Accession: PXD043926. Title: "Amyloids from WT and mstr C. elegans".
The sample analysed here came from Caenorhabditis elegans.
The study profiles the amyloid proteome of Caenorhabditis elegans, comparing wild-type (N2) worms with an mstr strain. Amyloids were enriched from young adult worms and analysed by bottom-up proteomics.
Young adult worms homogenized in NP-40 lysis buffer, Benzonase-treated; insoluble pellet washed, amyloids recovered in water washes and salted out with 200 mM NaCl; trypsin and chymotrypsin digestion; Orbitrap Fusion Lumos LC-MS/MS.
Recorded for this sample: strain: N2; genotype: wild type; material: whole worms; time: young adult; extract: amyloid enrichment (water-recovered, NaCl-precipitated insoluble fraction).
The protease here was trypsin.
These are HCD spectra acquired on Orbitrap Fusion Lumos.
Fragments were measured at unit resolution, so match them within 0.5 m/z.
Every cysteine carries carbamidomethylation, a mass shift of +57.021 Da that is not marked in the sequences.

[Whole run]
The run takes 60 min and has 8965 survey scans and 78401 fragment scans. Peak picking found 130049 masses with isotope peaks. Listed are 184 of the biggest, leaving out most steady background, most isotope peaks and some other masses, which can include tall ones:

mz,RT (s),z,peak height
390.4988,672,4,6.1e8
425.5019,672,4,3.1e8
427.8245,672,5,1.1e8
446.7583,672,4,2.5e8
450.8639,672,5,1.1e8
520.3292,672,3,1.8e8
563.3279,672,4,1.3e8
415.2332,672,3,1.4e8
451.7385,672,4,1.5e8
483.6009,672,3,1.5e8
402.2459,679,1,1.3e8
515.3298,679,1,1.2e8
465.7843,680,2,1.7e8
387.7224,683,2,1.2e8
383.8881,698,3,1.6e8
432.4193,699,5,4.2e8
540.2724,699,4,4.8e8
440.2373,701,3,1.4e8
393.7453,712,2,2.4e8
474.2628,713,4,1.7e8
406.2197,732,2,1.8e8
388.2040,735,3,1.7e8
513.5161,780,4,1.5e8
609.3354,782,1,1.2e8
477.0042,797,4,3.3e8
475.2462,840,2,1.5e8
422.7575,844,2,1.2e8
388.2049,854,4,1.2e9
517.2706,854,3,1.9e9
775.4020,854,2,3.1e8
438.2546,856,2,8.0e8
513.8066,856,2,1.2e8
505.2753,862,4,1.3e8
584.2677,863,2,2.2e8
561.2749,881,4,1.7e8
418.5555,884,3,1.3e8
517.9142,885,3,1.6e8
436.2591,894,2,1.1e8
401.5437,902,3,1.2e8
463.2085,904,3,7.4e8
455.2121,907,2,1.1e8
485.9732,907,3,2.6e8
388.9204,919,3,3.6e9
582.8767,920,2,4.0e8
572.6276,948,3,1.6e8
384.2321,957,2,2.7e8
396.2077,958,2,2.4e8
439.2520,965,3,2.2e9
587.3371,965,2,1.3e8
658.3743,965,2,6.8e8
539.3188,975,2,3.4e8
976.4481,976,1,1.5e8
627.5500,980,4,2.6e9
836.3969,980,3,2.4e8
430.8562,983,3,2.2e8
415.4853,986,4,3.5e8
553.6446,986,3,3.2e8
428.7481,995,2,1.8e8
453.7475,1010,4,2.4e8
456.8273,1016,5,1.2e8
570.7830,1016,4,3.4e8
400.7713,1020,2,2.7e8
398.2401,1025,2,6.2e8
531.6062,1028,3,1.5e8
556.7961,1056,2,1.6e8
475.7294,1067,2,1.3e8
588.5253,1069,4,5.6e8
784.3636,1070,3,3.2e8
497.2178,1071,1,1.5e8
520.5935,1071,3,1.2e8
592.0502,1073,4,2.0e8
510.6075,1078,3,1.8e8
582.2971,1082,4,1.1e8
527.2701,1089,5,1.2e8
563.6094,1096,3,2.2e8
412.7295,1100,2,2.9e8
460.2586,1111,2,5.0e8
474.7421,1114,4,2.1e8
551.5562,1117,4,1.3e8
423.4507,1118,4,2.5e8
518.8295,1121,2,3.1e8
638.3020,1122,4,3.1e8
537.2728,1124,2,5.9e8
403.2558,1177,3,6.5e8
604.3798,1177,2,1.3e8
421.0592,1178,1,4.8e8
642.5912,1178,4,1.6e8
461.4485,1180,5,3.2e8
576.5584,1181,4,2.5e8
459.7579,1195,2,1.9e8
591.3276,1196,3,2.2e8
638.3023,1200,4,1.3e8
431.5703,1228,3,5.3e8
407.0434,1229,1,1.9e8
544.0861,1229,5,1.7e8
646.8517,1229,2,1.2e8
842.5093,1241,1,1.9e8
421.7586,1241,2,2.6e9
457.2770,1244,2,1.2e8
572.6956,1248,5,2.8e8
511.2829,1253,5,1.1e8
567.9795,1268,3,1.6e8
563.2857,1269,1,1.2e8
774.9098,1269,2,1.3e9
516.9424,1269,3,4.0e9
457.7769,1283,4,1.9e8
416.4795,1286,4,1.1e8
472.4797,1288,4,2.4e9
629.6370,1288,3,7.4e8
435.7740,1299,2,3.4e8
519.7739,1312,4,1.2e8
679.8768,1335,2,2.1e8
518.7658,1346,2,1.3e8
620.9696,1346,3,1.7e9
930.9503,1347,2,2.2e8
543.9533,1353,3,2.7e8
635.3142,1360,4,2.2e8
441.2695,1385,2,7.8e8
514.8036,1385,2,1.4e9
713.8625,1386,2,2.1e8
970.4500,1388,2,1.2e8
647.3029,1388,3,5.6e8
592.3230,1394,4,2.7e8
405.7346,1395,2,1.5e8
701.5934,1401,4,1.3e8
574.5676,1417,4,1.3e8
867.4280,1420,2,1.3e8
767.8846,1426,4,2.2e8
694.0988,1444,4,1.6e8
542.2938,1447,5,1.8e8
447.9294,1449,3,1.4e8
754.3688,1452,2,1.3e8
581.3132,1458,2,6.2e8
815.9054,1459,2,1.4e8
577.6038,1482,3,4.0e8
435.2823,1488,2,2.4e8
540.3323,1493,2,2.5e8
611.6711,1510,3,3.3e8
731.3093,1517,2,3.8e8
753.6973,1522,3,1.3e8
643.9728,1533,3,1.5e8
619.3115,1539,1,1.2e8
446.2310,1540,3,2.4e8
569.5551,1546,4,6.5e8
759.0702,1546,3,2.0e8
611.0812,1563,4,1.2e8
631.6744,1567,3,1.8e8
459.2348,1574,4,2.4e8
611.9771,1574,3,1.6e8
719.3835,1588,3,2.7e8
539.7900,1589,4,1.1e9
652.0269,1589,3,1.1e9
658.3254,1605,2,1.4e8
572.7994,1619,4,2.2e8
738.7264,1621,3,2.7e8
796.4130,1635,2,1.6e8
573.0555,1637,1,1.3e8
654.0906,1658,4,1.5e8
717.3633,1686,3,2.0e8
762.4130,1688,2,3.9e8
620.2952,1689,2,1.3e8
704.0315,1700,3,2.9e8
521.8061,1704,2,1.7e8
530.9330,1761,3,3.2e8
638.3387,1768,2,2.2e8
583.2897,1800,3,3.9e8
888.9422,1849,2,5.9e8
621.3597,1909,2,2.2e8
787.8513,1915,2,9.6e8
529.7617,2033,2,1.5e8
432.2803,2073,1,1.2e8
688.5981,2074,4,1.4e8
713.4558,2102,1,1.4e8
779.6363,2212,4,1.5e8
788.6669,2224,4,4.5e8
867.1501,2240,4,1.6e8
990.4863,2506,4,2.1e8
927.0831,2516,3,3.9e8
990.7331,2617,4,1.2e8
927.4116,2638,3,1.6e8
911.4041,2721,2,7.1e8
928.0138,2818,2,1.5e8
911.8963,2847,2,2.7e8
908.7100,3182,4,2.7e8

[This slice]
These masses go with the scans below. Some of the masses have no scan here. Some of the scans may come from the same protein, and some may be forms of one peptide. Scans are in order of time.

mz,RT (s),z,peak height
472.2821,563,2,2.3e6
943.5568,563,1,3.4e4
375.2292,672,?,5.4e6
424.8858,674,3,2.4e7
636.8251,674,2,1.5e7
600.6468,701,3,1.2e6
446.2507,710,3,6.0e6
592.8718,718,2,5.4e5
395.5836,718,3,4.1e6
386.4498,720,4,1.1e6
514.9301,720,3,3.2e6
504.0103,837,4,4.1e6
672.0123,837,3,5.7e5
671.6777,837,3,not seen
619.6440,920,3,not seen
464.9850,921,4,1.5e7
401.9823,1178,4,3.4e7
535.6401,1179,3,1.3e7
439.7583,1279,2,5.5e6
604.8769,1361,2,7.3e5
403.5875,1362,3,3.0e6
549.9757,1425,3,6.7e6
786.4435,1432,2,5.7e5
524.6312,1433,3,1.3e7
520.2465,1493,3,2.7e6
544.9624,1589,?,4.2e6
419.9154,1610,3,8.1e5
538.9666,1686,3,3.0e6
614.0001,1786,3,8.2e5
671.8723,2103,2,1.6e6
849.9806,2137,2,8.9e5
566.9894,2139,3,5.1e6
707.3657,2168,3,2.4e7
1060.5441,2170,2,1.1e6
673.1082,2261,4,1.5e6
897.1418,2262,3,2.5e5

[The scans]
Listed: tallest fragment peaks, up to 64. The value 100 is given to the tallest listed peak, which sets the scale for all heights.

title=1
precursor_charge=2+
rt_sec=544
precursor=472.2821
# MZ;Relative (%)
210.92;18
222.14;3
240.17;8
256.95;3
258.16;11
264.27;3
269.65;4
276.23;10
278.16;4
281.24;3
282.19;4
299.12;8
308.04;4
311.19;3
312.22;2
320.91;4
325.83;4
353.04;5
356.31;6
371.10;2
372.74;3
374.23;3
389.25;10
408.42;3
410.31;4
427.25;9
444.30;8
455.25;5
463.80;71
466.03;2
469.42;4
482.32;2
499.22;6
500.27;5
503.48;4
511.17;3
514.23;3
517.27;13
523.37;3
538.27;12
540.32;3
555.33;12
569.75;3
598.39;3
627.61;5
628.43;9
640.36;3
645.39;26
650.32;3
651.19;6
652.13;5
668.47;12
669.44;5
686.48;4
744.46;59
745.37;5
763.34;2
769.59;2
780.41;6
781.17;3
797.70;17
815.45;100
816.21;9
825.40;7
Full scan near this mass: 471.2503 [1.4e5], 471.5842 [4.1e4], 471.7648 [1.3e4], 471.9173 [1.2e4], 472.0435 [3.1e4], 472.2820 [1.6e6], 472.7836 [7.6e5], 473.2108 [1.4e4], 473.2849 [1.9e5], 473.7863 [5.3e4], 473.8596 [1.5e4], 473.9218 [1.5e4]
Peaks accounted for: 276.23 [y2 +EK]; 389.25 [y3 +L]; 517.27 [y4 +Q]; 645.39 [y5 +Q]; 744.46 [y6 +V]; 815.45 [y7 +A]; 299.12 [b3 +KAV]; 427.25 [b4 +Q]; 555.33 [b5 +Q]; 668.47 [b6 +L]; 258.16 [y2-H2O]; 628.43 [y5-NH3]; 281.24 [b3-H2O]; 282.19 [b3-NH3]; 410.31 [b4-NH3]; 538.27 [b5-NH3]; 650.32 [b6-H2O]; 780.41 [b7-NH3]; 669.44 [b6 isotope]; 745.37 [y6 isotope]
First choice: KAVQQLEK, 99%

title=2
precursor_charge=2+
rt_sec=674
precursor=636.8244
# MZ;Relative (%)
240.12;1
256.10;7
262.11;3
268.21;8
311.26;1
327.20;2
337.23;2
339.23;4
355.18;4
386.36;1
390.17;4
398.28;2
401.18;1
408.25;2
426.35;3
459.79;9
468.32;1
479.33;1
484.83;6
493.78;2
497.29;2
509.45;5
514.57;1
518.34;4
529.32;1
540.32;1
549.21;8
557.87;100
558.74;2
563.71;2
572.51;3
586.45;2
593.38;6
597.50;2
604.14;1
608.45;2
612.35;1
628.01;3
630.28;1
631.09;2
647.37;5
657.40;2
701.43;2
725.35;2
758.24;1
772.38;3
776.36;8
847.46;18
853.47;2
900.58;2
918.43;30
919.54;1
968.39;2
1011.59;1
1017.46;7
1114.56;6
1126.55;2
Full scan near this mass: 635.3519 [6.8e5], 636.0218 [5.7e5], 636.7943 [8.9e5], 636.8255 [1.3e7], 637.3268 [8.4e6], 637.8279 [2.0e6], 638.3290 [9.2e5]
Peaks accounted for: 262.11 [y2 +DQ]; 390.17 [y3 +K]; 518.34 [y4 +K]; 647.37 [y5 +E]; 776.36 [y6 +E]; 847.46 [y7 +A]; 918.43 [y8 +A]; 459.79 [y8 2+]; 1017.46 [y9 +V]; 509.45 [y9 2+]; 1114.56 [y10 +P]; 557.87 [y10 2+]; 593.38 [y11 2+ +A]; 256.10 [b3 +SAP]; 355.18 [b4 +V]; 426.35 [b5 +A]; 497.29 [b6 +A]; 1126.55 [b11]; 337.23 [b4-H2O]; 408.25 [b5-H2O]; 327.20 [a4]; 549.21 [y10-H2O 2+ or y10-NH3 2+]; 919.54 [y8 isotope]
First choice: SAPVAAEEKKDQ, 99%

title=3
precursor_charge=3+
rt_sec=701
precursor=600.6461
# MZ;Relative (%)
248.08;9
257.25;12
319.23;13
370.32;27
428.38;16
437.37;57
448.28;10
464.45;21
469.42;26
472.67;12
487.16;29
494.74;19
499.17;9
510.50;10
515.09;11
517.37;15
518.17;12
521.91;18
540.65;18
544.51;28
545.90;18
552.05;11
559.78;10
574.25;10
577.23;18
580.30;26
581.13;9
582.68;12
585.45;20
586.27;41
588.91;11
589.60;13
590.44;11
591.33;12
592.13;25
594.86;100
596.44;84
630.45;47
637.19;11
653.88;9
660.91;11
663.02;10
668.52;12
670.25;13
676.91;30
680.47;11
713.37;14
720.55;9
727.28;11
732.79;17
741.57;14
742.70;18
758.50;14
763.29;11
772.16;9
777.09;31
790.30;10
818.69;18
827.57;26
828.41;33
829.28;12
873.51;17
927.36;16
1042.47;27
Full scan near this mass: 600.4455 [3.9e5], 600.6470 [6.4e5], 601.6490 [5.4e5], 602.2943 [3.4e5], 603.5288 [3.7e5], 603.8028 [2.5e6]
Peaks accounted for: 248.08 [y2 +TK]; 319.23 [y3 +A]; 448.28 [y4 +E]; 585.45 [y5 +H]; 713.37 [y6 +Q]; 828.41 [y7 +D]; 927.36 [y8 +V]; 464.45 [y8 2+]; 1042.47 [y9 +D]; 521.91 [y9 2+]; 586.27 [y10 2+ +K]; 772.16 [y14 2+]; 517.37 [b5]; 630.45 [b6 +I]; 758.50 [b7 +K]; 873.51 [b8 +D]; 437.37 [b8 2+]; 487.16 [b9 2+ +V]; 544.51 [b10 2+ +D]; 676.91 [b12 2+ +QH]; 777.09 [b14 2+ +EA]; 827.57 [b15 2+ +T]; 741.57 [b13 2+ or b7-NH3]; 594.86 [prec-H2O 3+]; 829.28 [y7 isotope]
First choice: TRATSIKDVDQHEATK, 99%

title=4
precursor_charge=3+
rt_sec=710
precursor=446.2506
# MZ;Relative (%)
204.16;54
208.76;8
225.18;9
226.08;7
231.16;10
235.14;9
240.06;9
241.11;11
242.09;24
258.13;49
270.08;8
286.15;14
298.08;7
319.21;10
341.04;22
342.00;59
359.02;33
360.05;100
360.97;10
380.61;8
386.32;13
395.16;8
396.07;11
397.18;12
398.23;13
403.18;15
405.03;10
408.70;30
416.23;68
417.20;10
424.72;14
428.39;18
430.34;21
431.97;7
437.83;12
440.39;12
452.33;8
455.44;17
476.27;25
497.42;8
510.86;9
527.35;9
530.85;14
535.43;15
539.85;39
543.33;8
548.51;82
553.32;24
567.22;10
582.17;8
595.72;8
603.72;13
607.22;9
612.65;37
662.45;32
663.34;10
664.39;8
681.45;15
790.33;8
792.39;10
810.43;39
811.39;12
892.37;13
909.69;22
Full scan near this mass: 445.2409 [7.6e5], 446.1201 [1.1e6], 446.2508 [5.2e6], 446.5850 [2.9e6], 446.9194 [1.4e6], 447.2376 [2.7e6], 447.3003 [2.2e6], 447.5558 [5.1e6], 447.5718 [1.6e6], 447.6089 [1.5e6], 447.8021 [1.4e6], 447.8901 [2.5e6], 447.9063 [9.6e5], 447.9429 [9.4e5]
Peaks accounted for: 204.16 [y2 +GK]; 319.21 [y3 +D]; 416.23 [y4 +P]; 208.76 [y4 2+]; 553.32 [y5 +H]; 681.45 [y6 +K]; 810.43 [y7 +E]; 455.44 [y8 2+ +V]; 548.51 [y9 2+ +W]; 612.65 [y10 2+ +K]; 408.70 [y10 3+]; 428.39 [b3 +IKW]; 527.35 [b4 +V]; 398.23 [y4-H2O]; 225.18 [b2-NH3]; 452.33 [b7-H2O 2+]; 440.39 [prec-H2O 3+]; 417.20 [y4 isotope]; 811.39 [y7 isotope]
First choice: IKWVEKHPDGK, 99%

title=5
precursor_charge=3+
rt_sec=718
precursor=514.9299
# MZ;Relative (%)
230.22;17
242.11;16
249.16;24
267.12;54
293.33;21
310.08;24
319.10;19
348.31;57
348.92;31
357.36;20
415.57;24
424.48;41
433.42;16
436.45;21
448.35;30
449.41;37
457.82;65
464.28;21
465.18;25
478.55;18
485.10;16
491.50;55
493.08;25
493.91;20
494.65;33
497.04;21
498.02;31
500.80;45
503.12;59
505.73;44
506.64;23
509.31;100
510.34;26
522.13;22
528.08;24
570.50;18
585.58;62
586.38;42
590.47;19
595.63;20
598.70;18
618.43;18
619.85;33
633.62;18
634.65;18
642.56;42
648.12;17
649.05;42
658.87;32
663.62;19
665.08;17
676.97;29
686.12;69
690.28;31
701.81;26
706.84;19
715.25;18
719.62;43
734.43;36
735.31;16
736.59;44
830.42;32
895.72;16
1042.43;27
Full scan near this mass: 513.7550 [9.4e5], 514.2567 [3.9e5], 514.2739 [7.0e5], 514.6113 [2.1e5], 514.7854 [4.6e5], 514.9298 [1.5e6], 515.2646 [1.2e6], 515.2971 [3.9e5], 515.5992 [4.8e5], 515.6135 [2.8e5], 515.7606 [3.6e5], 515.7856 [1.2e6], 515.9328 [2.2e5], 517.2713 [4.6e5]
Compared with scan 3, the neutral mass is about 257.15 Da lighter. Recurring here: that scan's y3, y4, y8 2+, y9 and y9 2+.
Peaks accounted for: 319.10 [y3 +ATK]; 448.35 [y4 +E]; 293.33 [y5 2+ +H]; 357.36 [y6 2+ +Q]; 464.28 [y8 2+ +VD]; 310.08 [y8 3+]; 1042.43 [y9 +D]; 522.13 [y9 2+]; 348.31 [y9 3+]; 642.56 [y11 2+ +IK]; 686.12 [y12 2+ +S]; 457.82 [y12 3+]; 736.59 [y13 2+ +T]; 491.50 [y13 3+]; 715.25 [b7]; 830.42 [b8 +D]; 230.22 [y2-H2O]; 585.58 [y10 2+ or y5]; 509.31 [prec-H2O 3+]
First choice: ATSIKDVDQHEATK, 99%

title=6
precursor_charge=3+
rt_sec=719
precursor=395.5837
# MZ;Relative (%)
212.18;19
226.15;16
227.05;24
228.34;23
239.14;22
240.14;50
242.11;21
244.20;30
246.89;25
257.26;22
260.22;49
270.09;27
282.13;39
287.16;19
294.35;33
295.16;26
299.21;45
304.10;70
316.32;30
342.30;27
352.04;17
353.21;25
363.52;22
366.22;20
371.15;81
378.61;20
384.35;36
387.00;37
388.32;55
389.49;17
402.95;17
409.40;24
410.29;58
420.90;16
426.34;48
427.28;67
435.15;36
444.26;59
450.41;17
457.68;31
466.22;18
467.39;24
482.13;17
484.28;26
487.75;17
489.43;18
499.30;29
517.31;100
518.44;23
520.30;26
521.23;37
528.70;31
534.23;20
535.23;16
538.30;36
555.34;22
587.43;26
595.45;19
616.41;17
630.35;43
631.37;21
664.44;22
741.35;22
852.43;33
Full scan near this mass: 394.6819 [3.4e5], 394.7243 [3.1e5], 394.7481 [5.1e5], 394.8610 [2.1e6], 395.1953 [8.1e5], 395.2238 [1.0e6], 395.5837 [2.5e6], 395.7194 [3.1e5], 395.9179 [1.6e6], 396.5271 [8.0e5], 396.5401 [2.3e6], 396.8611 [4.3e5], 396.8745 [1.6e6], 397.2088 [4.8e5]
Against scan 1, the neutral mass is about 241.18 Da heavier. Recurring here: scan 1's b3, b4 and b5. Moved by the same mass: scan 1's y2 to 517.31 (y4 here), y3 to 630.35 (y5 here).
Peaks accounted for: 260.22 [y2 +IK]; 388.32 [y3 +K]; 517.31 [y4 +E]; 630.35 [y5 +L]; 444.26 [y7 2+ +QQ]; 528.70 [y9 2+ +AV]; 299.21 [b3 +KAV]; 427.28 [b4 +Q]; 555.34 [b5 +Q]; 499.30 [y4-H2O]; 410.29 [b4-NH3]; 389.49 [y3 isotope]; 518.44 [y4 isotope]; 631.37 [y5 isotope]
First choice: KAVQQLEKIK, 99%

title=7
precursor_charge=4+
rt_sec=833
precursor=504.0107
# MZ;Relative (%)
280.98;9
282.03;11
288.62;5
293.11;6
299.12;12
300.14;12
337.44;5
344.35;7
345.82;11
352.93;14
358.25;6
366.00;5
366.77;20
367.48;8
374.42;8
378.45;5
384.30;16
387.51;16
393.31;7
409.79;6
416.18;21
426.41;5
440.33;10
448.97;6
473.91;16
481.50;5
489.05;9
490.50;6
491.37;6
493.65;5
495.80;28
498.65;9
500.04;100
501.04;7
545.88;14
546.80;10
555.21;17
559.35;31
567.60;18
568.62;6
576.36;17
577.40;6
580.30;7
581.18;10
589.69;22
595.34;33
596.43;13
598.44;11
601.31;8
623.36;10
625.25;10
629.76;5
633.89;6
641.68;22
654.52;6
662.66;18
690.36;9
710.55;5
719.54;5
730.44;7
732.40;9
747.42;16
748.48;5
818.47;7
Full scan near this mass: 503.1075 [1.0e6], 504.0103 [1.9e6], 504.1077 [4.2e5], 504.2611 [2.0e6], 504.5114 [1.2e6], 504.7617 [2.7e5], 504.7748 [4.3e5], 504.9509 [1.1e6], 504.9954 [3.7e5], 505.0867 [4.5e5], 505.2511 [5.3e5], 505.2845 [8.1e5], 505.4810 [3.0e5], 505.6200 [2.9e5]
Peaks accounted for: 416.18 [y3 +LRK]; 576.36 [y4 +C]; 690.36 [y5 +N]; 345.82 [y5 2+]; 747.42 [y6 +G]; 818.47 [y7 +A]; 409.79 [y7 2+]; 641.68 [y11 2+]; 384.30 [b4]; 595.34 [b6 +PN]; 732.40 [b7 +H]; 366.77 [b7 2+]; 440.33 [b8 2+ +F]; 598.44 [b11 2+ +QTS]; 633.89 [b12 2+ +A]; 662.66 [b13 2+ +G]; 719.54 [b14 2+ +N]; 730.44 [y6-NH3]; 545.88 [b10-H2O 2+]; 596.43 [b6 isotope]; 748.48 [y6 isotope]
First choice: RGVAPNHFQTSAGNCLRK, 99%

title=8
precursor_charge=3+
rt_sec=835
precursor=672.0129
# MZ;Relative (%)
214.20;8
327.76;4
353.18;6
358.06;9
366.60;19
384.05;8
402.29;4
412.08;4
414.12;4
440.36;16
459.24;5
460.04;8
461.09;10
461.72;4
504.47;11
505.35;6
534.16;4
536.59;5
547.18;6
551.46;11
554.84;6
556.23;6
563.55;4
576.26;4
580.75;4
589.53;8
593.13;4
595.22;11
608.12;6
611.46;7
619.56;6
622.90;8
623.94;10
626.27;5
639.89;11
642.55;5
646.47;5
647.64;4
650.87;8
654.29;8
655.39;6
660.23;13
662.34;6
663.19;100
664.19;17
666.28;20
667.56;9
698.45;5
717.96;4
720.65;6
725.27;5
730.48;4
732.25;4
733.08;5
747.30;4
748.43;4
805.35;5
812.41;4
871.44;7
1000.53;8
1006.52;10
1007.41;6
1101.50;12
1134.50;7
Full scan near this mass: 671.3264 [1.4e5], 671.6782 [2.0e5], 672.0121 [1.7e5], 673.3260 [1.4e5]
Peaks accounted for: 576.26 [y4]; 747.30 [y6 +GN]; 1006.52 [y9 +TSA]; 1134.50 [y10 +Q]; 214.20 [b2 +RG]; 384.05 [b4 +VA]; 595.22 [b6 +PN]; 732.25 [b7 +H]; 366.60 [b7 2+]; 440.36 [b8 2+ +F]; 504.47 [b9 2+ +Q]; 554.84 [b10 2+ +T]; 662.34 [b13 2+ +SAG]; 589.53 [b11-H2O 2+]
First choice: RGVAPNHFQTSAGNCLRK picked at isotope +1, 99%

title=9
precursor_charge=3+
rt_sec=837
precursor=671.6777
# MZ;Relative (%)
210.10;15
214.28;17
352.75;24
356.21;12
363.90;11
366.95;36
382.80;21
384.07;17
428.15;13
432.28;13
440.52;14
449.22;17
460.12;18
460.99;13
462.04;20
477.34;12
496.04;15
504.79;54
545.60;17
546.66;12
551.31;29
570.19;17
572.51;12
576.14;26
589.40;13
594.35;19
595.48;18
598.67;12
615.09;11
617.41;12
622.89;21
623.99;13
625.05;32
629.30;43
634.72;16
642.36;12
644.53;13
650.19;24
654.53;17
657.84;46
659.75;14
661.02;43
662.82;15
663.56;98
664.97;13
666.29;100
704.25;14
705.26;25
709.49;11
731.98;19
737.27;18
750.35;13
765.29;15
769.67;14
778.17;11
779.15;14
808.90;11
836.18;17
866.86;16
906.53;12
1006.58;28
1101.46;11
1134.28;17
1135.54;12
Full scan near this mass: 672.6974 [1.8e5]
Peaks accounted for: 576.14 [y4]; 1134.28 [y10]; 384.07 [b4]; 366.95 [b7 2+ or b4-NH3]; 625.05 [b12-H2O 2+ or b12-NH3 2+]
First choice: RGVAPNHFQTSAGNCLRK, 85%

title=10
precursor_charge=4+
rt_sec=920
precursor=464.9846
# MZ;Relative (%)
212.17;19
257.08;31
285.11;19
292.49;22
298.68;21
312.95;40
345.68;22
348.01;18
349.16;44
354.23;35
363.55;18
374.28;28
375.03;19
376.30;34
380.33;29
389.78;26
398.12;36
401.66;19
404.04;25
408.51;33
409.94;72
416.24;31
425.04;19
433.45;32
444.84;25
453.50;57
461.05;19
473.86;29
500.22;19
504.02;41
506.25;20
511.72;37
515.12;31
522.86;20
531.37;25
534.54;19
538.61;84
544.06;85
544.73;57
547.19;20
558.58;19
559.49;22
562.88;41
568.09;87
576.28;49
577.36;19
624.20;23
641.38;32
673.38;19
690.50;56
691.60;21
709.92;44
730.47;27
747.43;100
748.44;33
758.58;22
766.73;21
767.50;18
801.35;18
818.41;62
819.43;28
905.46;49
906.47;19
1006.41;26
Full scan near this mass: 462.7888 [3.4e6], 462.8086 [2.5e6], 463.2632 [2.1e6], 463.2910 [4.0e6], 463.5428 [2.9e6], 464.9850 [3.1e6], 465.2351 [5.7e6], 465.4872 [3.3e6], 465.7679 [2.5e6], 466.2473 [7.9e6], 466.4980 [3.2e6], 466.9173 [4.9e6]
Against scan 7, the neutral mass is about 156.10 Da lighter. Recurring here: that scan's y3, y5, y5 2+, y6, y7 and y7 2+.
Peaks accounted for: 416.24 [y3 +LRK]; 690.50 [y5 +NC]; 345.68 [y5 2+]; 747.43 [y6 +G]; 374.28 [y6 2+]; 818.41 [y7 +A]; 409.94 [y7 2+]; 905.46 [y8 +S]; 453.50 [y8 2+]; 1006.41 [y9 +T]; 504.02 [y9 2+]; 568.09 [y10 2+ +Q]; 709.92 [y12 2+ +HF]; 473.86 [y12 3+]; 766.73 [y13 2+ +N]; 544.06 [y14 3+ +P]; 673.38 [y5-NH3]; 576.28 [y4 or b6]; 641.38 [y11 2+ or b13 2+]; 691.60 [y5 isotope]; 748.44 [y6 isotope]; 819.43 [y7 isotope]; 906.47 [y8 isotope]
First choice: GVAPNHFQTSAGNCLRK, 99%

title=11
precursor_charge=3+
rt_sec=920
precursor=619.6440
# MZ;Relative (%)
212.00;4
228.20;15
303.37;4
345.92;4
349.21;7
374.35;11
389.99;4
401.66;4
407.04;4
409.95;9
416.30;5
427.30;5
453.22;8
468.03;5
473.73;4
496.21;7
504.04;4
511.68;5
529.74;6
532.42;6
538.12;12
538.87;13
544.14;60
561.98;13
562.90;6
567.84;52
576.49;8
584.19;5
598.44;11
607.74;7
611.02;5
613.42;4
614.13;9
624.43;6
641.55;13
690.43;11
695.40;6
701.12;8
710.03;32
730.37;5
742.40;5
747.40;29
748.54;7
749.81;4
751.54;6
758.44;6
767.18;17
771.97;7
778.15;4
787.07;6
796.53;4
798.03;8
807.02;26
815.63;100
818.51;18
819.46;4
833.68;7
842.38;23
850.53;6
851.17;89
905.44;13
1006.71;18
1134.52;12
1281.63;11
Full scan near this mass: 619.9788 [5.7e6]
Same neutral mass as scan 10, at another charge and at about the same time. Recurring here: scan 10's y7 2+, y8, y8 2+, y9, y9 2+, y12 2+, y13 2+ and y14 3+.
Peaks accounted for: 303.37 [y2 +RK]; 416.30 [y3 +L]; 690.43 [y5 +NC]; 345.92 [y5 2+]; 747.40 [y6 +G]; 374.35 [y6 2+]; 818.51 [y7 +A]; 409.95 [y7 2+]; 905.44 [y8 +S]; 453.22 [y8 2+]; 1006.71 [y9 +T]; 504.04 [y9 2+]; 1134.52 [y10 +Q]; 710.03 [y12 2+ +HF]; 767.18 [y13 2+ +N]; 815.63 [y14 2+ +P]; 544.14 [y14 3+]; 851.17 [y15 2+ +A]; 228.20 [b3 +GVA]; 778.15 [b15 2+]; 730.37 [y6-NH3]; 561.98 [y15-H2O 3+ or y15-NH3 3+]; 567.84 [y10 2+ or y15 3+]; 576.49 [y4 or b6]; 641.55 [y11 2+ or b13 2+]; 842.38 [y15-H2O 2+ or y15-NH3 2+]; 1281.63 [y11 or b13]; 614.13 [prec-H2O 3+]; 748.54 [y6 isotope]; 819.46 [y7 isotope]
First choice: GVAPNHFQTSAGNCLRK, 99%

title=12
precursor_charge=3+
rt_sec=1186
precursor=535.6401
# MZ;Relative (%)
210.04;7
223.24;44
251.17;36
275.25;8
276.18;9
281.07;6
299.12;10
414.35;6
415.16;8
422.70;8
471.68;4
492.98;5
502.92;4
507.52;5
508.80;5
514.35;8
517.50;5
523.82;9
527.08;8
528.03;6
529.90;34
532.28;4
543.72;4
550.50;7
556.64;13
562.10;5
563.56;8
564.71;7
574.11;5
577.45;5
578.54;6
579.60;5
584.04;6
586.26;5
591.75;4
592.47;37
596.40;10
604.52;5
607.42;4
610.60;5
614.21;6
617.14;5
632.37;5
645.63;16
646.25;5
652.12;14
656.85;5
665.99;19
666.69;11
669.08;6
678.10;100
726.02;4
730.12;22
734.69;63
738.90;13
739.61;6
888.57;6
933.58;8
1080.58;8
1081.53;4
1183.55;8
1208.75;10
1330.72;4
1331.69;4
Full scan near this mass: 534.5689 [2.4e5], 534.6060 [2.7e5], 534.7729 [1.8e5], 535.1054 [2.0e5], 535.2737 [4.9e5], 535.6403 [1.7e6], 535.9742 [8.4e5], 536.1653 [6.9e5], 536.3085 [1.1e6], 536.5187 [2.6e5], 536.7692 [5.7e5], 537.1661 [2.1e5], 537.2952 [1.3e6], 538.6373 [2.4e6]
Peaks accounted for: 275.25 [y2 +KK]; 550.50 [y5 +GAF]; 888.57 [y9]; 596.40 [y11 2+ +FR]; 678.10 [y12 2+ +Y]; 734.69 [y13 2+ +L]; 251.17 [b2 +HL]; 414.35 [b3 +Y]; 471.68 [b8 2+]; 556.64 [b10 2+ +IG]; 1183.55 [b11 +A]; 592.47 [b11 2+]; 1330.72 [b12 +F]; 665.99 [b12 2+]; 730.12 [b13 2+ +K]; 532.28 [y5-H2O]; 223.24 [a2]; 529.90 [prec-H2O 3+]; 1331.69 [b12 isotope]
First choice: HLYFRPAGIGAFKK, 99%

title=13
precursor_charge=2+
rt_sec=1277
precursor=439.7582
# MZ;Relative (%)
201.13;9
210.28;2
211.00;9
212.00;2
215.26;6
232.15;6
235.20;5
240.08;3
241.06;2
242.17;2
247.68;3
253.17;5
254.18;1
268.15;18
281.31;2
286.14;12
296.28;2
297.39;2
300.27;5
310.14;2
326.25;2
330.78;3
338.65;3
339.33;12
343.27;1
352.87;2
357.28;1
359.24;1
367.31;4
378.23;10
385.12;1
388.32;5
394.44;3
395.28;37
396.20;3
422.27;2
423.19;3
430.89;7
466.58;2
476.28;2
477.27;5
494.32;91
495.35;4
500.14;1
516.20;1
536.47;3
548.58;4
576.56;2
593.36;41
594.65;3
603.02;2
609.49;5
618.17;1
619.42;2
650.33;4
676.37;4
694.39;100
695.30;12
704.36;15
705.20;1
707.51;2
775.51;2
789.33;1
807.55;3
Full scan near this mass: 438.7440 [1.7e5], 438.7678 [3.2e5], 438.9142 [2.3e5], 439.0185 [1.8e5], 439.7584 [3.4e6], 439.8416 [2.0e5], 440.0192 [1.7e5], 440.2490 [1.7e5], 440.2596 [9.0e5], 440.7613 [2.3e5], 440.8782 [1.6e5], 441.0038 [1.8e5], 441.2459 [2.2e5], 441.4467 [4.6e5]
Peaks accounted for: 232.15 [y2 +GR]; 395.28 [y3 +Y]; 494.32 [y4 +V]; 247.68 [y4 2+]; 593.36 [y5 +V]; 694.39 [y6 +T]; 807.55 [y7 +L]; 286.14 [b3 +ALT]; 704.36 [b7]; 378.23 [y3-NH3]; 477.27 [y4-NH3]; 268.15 [b3-H2O]; 367.31 [b4-H2O]; 430.89 [prec-H2O 2+]; 396.20 [y3 isotope]; 495.35 [y4 isotope]; 695.30 [y6 isotope]; 705.20 [b7 isotope]
First choice: ALTVVYGR, 99%

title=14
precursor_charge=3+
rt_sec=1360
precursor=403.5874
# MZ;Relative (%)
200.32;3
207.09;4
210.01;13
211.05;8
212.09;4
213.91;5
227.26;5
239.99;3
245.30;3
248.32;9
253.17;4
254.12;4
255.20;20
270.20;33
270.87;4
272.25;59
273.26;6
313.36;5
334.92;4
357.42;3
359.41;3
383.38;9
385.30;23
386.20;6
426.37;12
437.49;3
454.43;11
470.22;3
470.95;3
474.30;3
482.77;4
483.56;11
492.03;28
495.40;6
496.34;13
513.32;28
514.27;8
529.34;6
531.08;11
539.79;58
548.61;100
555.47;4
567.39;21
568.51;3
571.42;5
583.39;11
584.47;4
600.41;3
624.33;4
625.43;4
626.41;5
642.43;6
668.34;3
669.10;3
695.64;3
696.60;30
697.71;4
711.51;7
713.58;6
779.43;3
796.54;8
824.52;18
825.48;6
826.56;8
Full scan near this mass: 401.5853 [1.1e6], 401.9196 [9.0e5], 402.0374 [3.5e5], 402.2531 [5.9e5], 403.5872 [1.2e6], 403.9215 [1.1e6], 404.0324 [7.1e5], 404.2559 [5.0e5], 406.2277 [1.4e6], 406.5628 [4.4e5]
Peaks accounted for: 272.25 [y2 +PR]; 385.30 [y3 +I]; 513.32 [y4 +Q]; 642.43 [y5 +E]; 826.56 [y7 +AL]; 492.03 [y8 2+ +R]; 548.61 [y9 2+ +L]; 227.26 [b2 +IL]; 383.38 [b3 +R]; 454.43 [b4 +A]; 567.39 [b5 +L]; 696.60 [b6 +E]; 824.52 [b7 +Q]; 255.20 [y2-NH3]; 495.40 [y4-H2O]; 496.34 [y4-NH3]; 426.37 [a4]; 386.20 [y3 isotope]; 514.27 [y4 isotope]; 568.51 [b5 isotope]; 697.71 [b6 isotope]; 825.48 [b7 isotope]
First choice: ILRALEQIPR, 99%

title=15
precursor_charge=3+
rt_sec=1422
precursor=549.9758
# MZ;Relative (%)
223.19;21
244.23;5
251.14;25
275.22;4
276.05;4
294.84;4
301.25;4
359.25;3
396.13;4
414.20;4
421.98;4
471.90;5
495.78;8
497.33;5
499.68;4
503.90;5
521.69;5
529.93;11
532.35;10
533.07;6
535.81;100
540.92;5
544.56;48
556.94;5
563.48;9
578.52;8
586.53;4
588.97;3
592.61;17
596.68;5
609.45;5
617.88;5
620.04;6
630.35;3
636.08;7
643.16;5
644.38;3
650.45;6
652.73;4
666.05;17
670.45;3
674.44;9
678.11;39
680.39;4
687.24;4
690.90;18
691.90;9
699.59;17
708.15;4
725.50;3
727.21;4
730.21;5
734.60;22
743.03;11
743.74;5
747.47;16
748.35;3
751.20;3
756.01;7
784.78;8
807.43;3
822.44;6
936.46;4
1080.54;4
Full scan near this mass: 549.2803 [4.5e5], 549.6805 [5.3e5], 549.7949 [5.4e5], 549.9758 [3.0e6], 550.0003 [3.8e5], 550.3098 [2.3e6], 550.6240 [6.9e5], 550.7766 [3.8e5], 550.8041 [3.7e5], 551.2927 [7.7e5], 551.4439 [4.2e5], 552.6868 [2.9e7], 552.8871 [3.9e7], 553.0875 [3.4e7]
Peaks accounted for: nothing assigned
First choice: not identified

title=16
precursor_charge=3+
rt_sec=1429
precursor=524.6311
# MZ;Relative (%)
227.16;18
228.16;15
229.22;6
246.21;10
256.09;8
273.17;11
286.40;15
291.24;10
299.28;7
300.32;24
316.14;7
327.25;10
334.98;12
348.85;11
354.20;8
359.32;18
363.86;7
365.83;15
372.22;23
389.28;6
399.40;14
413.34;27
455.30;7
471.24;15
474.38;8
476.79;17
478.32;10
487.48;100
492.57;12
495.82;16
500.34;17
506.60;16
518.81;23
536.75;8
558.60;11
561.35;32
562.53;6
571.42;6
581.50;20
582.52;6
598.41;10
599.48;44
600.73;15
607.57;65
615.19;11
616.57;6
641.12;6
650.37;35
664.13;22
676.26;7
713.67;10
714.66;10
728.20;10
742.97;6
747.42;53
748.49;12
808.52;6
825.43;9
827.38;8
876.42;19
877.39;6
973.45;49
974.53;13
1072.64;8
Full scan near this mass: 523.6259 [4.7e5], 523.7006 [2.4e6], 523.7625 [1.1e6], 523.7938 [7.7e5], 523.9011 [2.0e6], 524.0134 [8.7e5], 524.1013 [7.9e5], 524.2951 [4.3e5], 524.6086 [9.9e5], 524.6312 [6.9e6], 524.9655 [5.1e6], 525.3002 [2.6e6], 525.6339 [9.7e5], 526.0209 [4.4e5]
Peaks accounted for: 246.21 [y2 +VK]; 359.32 [y3 +L]; 474.38 [y4 +D]; 561.35 [y5 +S]; 747.42 [y6 +W]; 876.42 [y7 +E]; 973.45 [y8 +P]; 487.48 [y8 2+]; 1072.64 [y9 +V]; 536.75 [y9 2+]; 600.73 [y10 2+ +K]; 650.37 [y11 2+ +V]; 714.66 [y12 2+ +K]; 476.79 [y12 3+]; 742.97 [y13 2+ +G]; 495.82 [y13 3+]; 273.17 [b3 +SGK]; 372.22 [b4 +V]; 500.34 [b5 +K]; 599.48 [b6 +V]; 300.32 [b6 2+]; 348.85 [b7 2+ +P]; 825.43 [b8 +E]; 413.34 [b8 2+]; 506.60 [b9 2+ +W]; 607.57 [b11 2+ +SD]; 664.13 [b12 2+ +L]; 713.67 [b13 2+ +V]; 256.09 [b3-NH3]; 354.20 [b4-H2O]; 808.52 [b8-NH3]; 598.41 [b11-H2O 2+]; 571.42 [a6]; 518.81 [prec-H2O 3+]; 562.53 [y5 isotope]; 748.49 [y6 isotope]; 877.39 [y7 isotope]; 974.53 [y8 isotope]
First choice: SGKVKVPEWSDLVK, 99%

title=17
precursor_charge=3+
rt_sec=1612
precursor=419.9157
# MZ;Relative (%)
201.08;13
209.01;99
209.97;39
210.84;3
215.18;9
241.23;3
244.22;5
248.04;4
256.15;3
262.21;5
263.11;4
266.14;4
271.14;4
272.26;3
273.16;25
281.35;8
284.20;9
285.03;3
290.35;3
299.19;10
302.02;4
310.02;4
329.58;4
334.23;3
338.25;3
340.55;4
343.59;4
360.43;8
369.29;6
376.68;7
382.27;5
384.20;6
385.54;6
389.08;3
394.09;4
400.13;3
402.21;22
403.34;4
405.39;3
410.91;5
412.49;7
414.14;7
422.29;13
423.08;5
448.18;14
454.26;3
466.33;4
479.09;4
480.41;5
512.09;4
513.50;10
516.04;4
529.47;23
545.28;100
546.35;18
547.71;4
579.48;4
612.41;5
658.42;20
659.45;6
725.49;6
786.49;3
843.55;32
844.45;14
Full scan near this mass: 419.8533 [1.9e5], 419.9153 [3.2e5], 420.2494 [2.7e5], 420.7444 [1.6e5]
Peaks accounted for: 262.21 [y2 +SR]; 448.18 [y3 +W]; 545.28 [y4 +P]; 273.16 [y4 2+]; 658.42 [y5 +I]; 786.49 [y6 +K]; 843.55 [y7 +G]; 422.29 [y7 2+]; 529.47 [y9 2+ +TL]; 201.08 [b2 +SL]; 284.20 [b3-H2O]; 454.26 [b5-H2O]; 546.35 [y4 isotope]; 659.45 [y5 isotope]; 844.45 [y7 isotope]
First choice: SLTLGKIPWSR, 99%

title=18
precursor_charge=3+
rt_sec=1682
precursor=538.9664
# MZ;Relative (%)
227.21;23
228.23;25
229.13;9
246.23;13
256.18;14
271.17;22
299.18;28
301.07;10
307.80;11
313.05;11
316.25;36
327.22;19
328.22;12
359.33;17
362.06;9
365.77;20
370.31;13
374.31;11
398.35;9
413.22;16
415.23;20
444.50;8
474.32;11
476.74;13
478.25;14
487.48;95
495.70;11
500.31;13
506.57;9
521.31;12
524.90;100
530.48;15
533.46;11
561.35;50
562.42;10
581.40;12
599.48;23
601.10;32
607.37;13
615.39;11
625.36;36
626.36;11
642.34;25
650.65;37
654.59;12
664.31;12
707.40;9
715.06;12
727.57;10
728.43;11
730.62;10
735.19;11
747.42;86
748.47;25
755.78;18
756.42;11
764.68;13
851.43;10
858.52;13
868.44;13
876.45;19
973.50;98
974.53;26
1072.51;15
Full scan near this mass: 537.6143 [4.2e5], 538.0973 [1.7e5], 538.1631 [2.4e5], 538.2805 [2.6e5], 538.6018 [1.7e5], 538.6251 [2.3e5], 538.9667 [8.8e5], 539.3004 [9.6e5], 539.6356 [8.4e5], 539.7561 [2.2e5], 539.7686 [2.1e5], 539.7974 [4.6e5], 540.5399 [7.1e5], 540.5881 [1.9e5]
Compared with scan 16, this peptide measures about 43.01 Da heavier. The peaks in common include scan 16's y5, y6, y7, y8, y8 2+, y9, y10 2+ and y11 2+. Shifted by that mass, divided by the ion's charge: that scan's b3 to 316.25, b4 to 415.23, b6 to 642.34, b7 2+ to 370.31, b8 to 868.44.
Peaks accounted for: 246.23 [y2 +VK]; 359.33 [y3 +L]; 474.32 [y4 +D]; 561.35 [y5 +S]; 747.42 [y6 +W]; 374.31 [y6 2+]; 876.45 [y7 +E]; 973.50 [y8 +P]; 487.48 [y8 2+]; 1072.51 [y9 +V]; 601.10 [y10 2+ +K]; 650.65 [y11 2+ +V]; 764.68 [y13 2+ +GK[Carbamyl]]; 316.25 [b3 +SGK[Carbamyl]]; 415.23 [b4 +V]; 642.34 [b6 +KV]; 370.31 [b7 2+ +P]; 868.44 [b8 +E]; 735.19 [b13 2+]; 228.23 [y2-H2O]; 299.18 [b3-NH3]; 625.36 [b6-NH3]; 562.42 [y5 isotope]; 626.36 [b6-NH3 isotope]; 748.47 [y6 isotope]; 974.53 [y8 isotope]
First choice: SGK[Carbamyl]VKVPEWSDLVK, 85%

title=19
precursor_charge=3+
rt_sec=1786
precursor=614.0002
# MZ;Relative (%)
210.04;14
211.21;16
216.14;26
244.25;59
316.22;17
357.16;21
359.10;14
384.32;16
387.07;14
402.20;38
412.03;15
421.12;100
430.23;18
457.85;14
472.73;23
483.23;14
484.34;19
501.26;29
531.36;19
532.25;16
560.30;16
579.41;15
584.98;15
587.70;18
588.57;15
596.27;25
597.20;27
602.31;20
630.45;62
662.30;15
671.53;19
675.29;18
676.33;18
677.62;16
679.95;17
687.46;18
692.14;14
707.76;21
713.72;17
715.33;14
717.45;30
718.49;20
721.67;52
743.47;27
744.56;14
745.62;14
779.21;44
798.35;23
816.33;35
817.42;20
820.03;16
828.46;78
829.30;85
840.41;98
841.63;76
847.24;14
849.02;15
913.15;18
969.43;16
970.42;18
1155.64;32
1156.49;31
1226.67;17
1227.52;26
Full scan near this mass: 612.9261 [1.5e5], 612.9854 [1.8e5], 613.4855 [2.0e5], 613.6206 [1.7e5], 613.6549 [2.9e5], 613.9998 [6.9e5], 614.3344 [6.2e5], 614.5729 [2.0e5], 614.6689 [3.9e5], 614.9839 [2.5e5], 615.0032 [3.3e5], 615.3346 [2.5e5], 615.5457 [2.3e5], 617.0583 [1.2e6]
Peaks accounted for: 244.25 [y2 +PK]; 402.20 [y4 +SA]; 531.36 [y5 +E]; 630.45 [y6 +V]; 743.47 [y7 +L]; 840.41 [y8 +P]; 421.12 [y8 2+]; 969.43 [y9 +E]; 1155.64 [y10 +W]; 1226.67 [y11 +A]; 721.67 [y13 2+ +SK]; 779.21 [y14 2+ +D]; 828.46 [y15 2+ +V]; 501.26 [b9 2+]; 384.32 [y4-H2O]; 744.56 [y7 isotope]
First choice: AIVDSKAWEPLVESAPK, 99%

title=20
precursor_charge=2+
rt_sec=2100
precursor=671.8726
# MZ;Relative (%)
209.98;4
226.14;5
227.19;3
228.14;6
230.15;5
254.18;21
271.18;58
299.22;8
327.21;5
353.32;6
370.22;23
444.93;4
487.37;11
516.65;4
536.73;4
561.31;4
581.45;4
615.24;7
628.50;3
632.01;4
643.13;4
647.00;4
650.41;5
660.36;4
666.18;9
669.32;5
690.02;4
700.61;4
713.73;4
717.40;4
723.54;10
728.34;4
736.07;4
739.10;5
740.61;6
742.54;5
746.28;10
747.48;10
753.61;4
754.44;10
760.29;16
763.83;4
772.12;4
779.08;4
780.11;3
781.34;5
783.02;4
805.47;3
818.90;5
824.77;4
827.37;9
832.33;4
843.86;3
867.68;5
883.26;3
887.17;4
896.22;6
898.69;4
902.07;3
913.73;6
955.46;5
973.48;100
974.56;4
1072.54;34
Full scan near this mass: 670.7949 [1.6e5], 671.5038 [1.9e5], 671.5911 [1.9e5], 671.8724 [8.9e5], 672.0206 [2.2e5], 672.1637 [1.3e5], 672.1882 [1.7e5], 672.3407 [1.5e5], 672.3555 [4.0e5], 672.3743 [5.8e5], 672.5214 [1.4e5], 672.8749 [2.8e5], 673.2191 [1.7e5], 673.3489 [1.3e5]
Peaks accounted for: 561.31 [y5]; 747.48 [y6 +W]; 973.48 [y8 +PE]; 487.37 [y8 2+]; 1072.54 [y9 +V]; 536.73 [y9 2+]; 271.18 [b2 +VK[Carbamyl]]; 370.22 [b3 +V]; 228.14 [y2-H2O]; 955.46 [y8-H2O]; 254.18 [b2-NH3]; 353.32 [b3-NH3]; 754.44 [a6]; 974.56 [y8 isotope]
First choice: VK[Carbamyl]VPEWSDLVK, 40%

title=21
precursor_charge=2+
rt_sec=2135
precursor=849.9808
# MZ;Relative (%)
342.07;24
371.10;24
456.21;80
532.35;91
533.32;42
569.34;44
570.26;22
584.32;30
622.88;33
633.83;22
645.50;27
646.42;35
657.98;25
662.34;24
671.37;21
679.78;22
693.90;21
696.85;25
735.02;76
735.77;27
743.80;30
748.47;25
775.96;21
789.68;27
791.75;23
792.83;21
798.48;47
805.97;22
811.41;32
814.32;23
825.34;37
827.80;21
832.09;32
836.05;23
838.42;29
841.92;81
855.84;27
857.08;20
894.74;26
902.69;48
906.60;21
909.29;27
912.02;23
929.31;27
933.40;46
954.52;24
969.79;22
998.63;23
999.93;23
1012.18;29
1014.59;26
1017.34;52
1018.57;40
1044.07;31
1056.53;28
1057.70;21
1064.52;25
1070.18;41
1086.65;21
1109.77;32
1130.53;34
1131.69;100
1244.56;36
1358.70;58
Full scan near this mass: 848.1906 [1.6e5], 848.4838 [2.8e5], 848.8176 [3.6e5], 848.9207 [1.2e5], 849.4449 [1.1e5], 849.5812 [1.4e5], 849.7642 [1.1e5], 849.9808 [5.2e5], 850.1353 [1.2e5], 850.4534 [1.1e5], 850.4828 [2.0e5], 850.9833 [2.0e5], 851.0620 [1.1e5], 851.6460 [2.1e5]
Peaks accounted for: 532.35 [y4]; 645.50 [y5 +L]; 902.69 [y7 +EK]; 1017.34 [y8 +D]; 1130.53 [y9 +I]; 342.07 [b3 +NVQ]; 456.21 [b4 +N]; 569.34 [b5 +I]; 909.29 [b8-NH3]; 533.32 [y4 isotope]; 570.26 [b5 isotope]
First choice: NVQNIIDEKLPFLR, 99%

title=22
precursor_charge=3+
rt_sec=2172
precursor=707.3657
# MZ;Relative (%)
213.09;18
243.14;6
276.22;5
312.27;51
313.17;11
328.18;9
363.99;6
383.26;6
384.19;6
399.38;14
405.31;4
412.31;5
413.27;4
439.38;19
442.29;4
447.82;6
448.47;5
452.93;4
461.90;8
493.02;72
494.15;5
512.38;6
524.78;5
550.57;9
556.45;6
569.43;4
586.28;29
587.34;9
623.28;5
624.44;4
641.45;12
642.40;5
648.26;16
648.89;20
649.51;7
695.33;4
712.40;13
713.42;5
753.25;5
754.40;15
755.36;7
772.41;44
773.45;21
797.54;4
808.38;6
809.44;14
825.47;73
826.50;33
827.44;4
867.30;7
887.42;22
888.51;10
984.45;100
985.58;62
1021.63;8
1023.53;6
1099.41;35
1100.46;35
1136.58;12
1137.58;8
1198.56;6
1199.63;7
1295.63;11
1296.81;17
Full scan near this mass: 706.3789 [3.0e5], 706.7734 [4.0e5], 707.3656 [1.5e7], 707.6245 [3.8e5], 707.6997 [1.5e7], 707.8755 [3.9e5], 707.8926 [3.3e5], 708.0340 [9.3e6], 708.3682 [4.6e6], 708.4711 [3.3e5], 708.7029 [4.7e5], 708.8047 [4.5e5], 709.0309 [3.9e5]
Peaks accounted for: 276.22 [y2 +TR]; 439.38 [y3 +Y]; 586.28 [y4 +F]; 772.41 [y5 +W]; 887.42 [y6 +D]; 984.45 [y7 +P]; 493.02 [y7 2+]; 1099.41 [y8 +D]; 550.57 [y8 2+]; 1198.56 [y9 +V]; 1295.63 [y10 +P]; 648.26 [y10 2+]; 512.38 [b5]; 641.45 [b6 +E]; 754.40 [b7 +L]; 825.47 [b8 +A]; 461.90 [b9 2+ +P]; 1021.63 [b10 +V]; 1136.58 [b11 +D]; 623.28 [b6-H2O]; 808.38 [b8-NH3]; 452.93 [b9-H2O 2+]; 587.34 [y4 isotope]; 642.40 [b6 isotope]; 773.45 [y5 isotope]; 826.50 [b8 isotope]; 888.51 [y6 isotope]; 985.58 [y7 isotope]; 1137.58 [b11 isotope]
First choice: LGVNKELAPVDPDWFYTR, 99%

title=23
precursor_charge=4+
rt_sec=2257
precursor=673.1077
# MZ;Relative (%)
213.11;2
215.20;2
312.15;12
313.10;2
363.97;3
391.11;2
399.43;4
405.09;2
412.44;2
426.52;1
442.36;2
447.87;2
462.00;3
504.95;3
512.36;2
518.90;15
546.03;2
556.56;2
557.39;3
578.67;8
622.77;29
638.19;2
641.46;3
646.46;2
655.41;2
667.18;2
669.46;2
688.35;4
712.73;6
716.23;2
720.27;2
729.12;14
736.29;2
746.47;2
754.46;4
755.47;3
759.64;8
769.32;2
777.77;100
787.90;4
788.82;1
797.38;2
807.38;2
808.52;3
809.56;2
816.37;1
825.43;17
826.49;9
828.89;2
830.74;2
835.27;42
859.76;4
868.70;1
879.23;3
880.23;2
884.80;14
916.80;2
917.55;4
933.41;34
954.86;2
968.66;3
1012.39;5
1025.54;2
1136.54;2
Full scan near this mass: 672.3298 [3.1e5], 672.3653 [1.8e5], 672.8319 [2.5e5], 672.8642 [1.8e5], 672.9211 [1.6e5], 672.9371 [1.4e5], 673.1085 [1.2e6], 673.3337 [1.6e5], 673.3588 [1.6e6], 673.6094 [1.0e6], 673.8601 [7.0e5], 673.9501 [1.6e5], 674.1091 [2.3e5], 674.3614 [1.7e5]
Compared with scan 22, this peptide measures about 569.33 Da heavier. Recurring here: that scan's b6, b7, b8 and b9 2+. Shifted by that mass, divided by the ion's charge: that scan's y8 2+ to 835.27 (y14 2+ here), y10 2+ to 933.41 (y16 2+ here).
Peaks accounted for: 504.95 [y9 2+]; 729.12 [y12 2+ +DWF]; 518.90 [y13 3+ +P]; 835.27 [y14 2+ +D]; 884.80 [y15 2+ +V]; 933.41 [y16 2+ +P]; 622.77 [y16 3+]; 968.66 [y17 2+ +A]; 641.46 [b6]; 754.46 [b7 +L]; 825.43 [b8 +A]; 462.00 [b9 2+ +P]; 312.15 [b6-H2O 2+]; 808.52 [b8-NH3]; 777.77 [y13 2+ or b21 3+]; 826.49 [b8 isotope]
First choice: LGVNKELAPVDPDWFYTRAASLAR, 99%

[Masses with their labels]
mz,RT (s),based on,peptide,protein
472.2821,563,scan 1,KAVQQLEK,rps-19
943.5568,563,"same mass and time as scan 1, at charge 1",KAVQQLEK,rps-19
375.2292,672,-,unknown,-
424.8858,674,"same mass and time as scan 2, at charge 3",SAPVAAEEKKDQ,ret-1
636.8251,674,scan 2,SAPVAAEEKKDQ,ret-1
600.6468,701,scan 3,TRATSIKDVDQHEATK,rps-19
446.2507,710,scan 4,IKWVEKHPDGK,rps-19
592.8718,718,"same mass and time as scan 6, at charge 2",KAVQQLEKIK,rps-19
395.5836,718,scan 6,KAVQQLEKIK,rps-19
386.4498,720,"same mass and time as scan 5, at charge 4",ATSIKDVDQHEATK,rps-19
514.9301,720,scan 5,ATSIKDVDQHEATK,rps-19
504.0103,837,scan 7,RGVAPNHFQTSAGNCLRK,rps-19
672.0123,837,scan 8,RGVAPNHFQTSAGNCLRK picked at isotope +1,rps-19
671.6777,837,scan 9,RGVAPNHFQTSAGNCLRK,rps-19
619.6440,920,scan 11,GVAPNHFQTSAGNCLRK,rps-19
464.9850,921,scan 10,GVAPNHFQTSAGNCLRK,rps-19
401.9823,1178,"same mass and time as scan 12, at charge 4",HLYFRPAGIGAFKK,rps-19
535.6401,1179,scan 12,HLYFRPAGIGAFKK,rps-19
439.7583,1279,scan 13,ALTVVYGR,ndua-5
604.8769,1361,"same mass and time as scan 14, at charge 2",ILRALEQIPR,ndua-5
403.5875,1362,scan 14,ILRALEQIPR,ndua-5
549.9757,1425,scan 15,unknown,-
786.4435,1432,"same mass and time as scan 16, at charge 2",SGKVKVPEWSDLVK,rps-19
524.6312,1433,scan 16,SGKVKVPEWSDLVK,rps-19
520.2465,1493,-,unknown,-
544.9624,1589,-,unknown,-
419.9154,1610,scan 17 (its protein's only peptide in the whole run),SLTLGKIPWSR,DUF155 domain-containing protein (G5EEZ0) (rests on one peptide)
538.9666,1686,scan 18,SGK[Carbamyl]VKVPEWSDLVK,rps-19
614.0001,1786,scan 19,AIVDSKAWEPLVESAPK,ndua-5
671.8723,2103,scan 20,VK[Carbamyl]VPEWSDLVK (only a guess),"rps-19, if the peptide is right"
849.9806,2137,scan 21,NVQNIIDEKLPFLR,ret-1
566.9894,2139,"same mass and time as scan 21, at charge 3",NVQNIIDEKLPFLR,ret-1
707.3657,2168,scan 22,LGVNKELAPVDPDWFYTR,rps-19
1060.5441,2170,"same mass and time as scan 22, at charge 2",LGVNKELAPVDPDWFYTR,rps-19
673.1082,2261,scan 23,LGVNKELAPVDPDWFYTRAASLAR,rps-19
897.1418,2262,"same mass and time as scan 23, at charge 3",LGVNKELAPVDPDWFYTRAASLAR,rps-19

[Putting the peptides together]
- Scans 1, 3, 4, 5, 6, 7, 8, 9, 10, 11, 12, 16, 18, 22 and 23: 11 peptides of Small ribosomal subunit protein eS19 (rps-19, O18650). These scans cover residues 2-17, 26-77 and 85-120 of its 146 residues. Scan 20 may belong here too.
- Scans 2 and 21: 2 peptides of Reticulon-like protein (ret-1, G5EDI2). These scans cover residues 3278-3303 of its 3303 residues.
- Scans 13, 14 and 19: 3 peptides of Probable NADH dehydrogenase [ubiquinone] 1 alpha subcomplex subunit 5 (ndua-5, Q18359). These scans cover residues 57-74 and 127-143 of its 150 residues.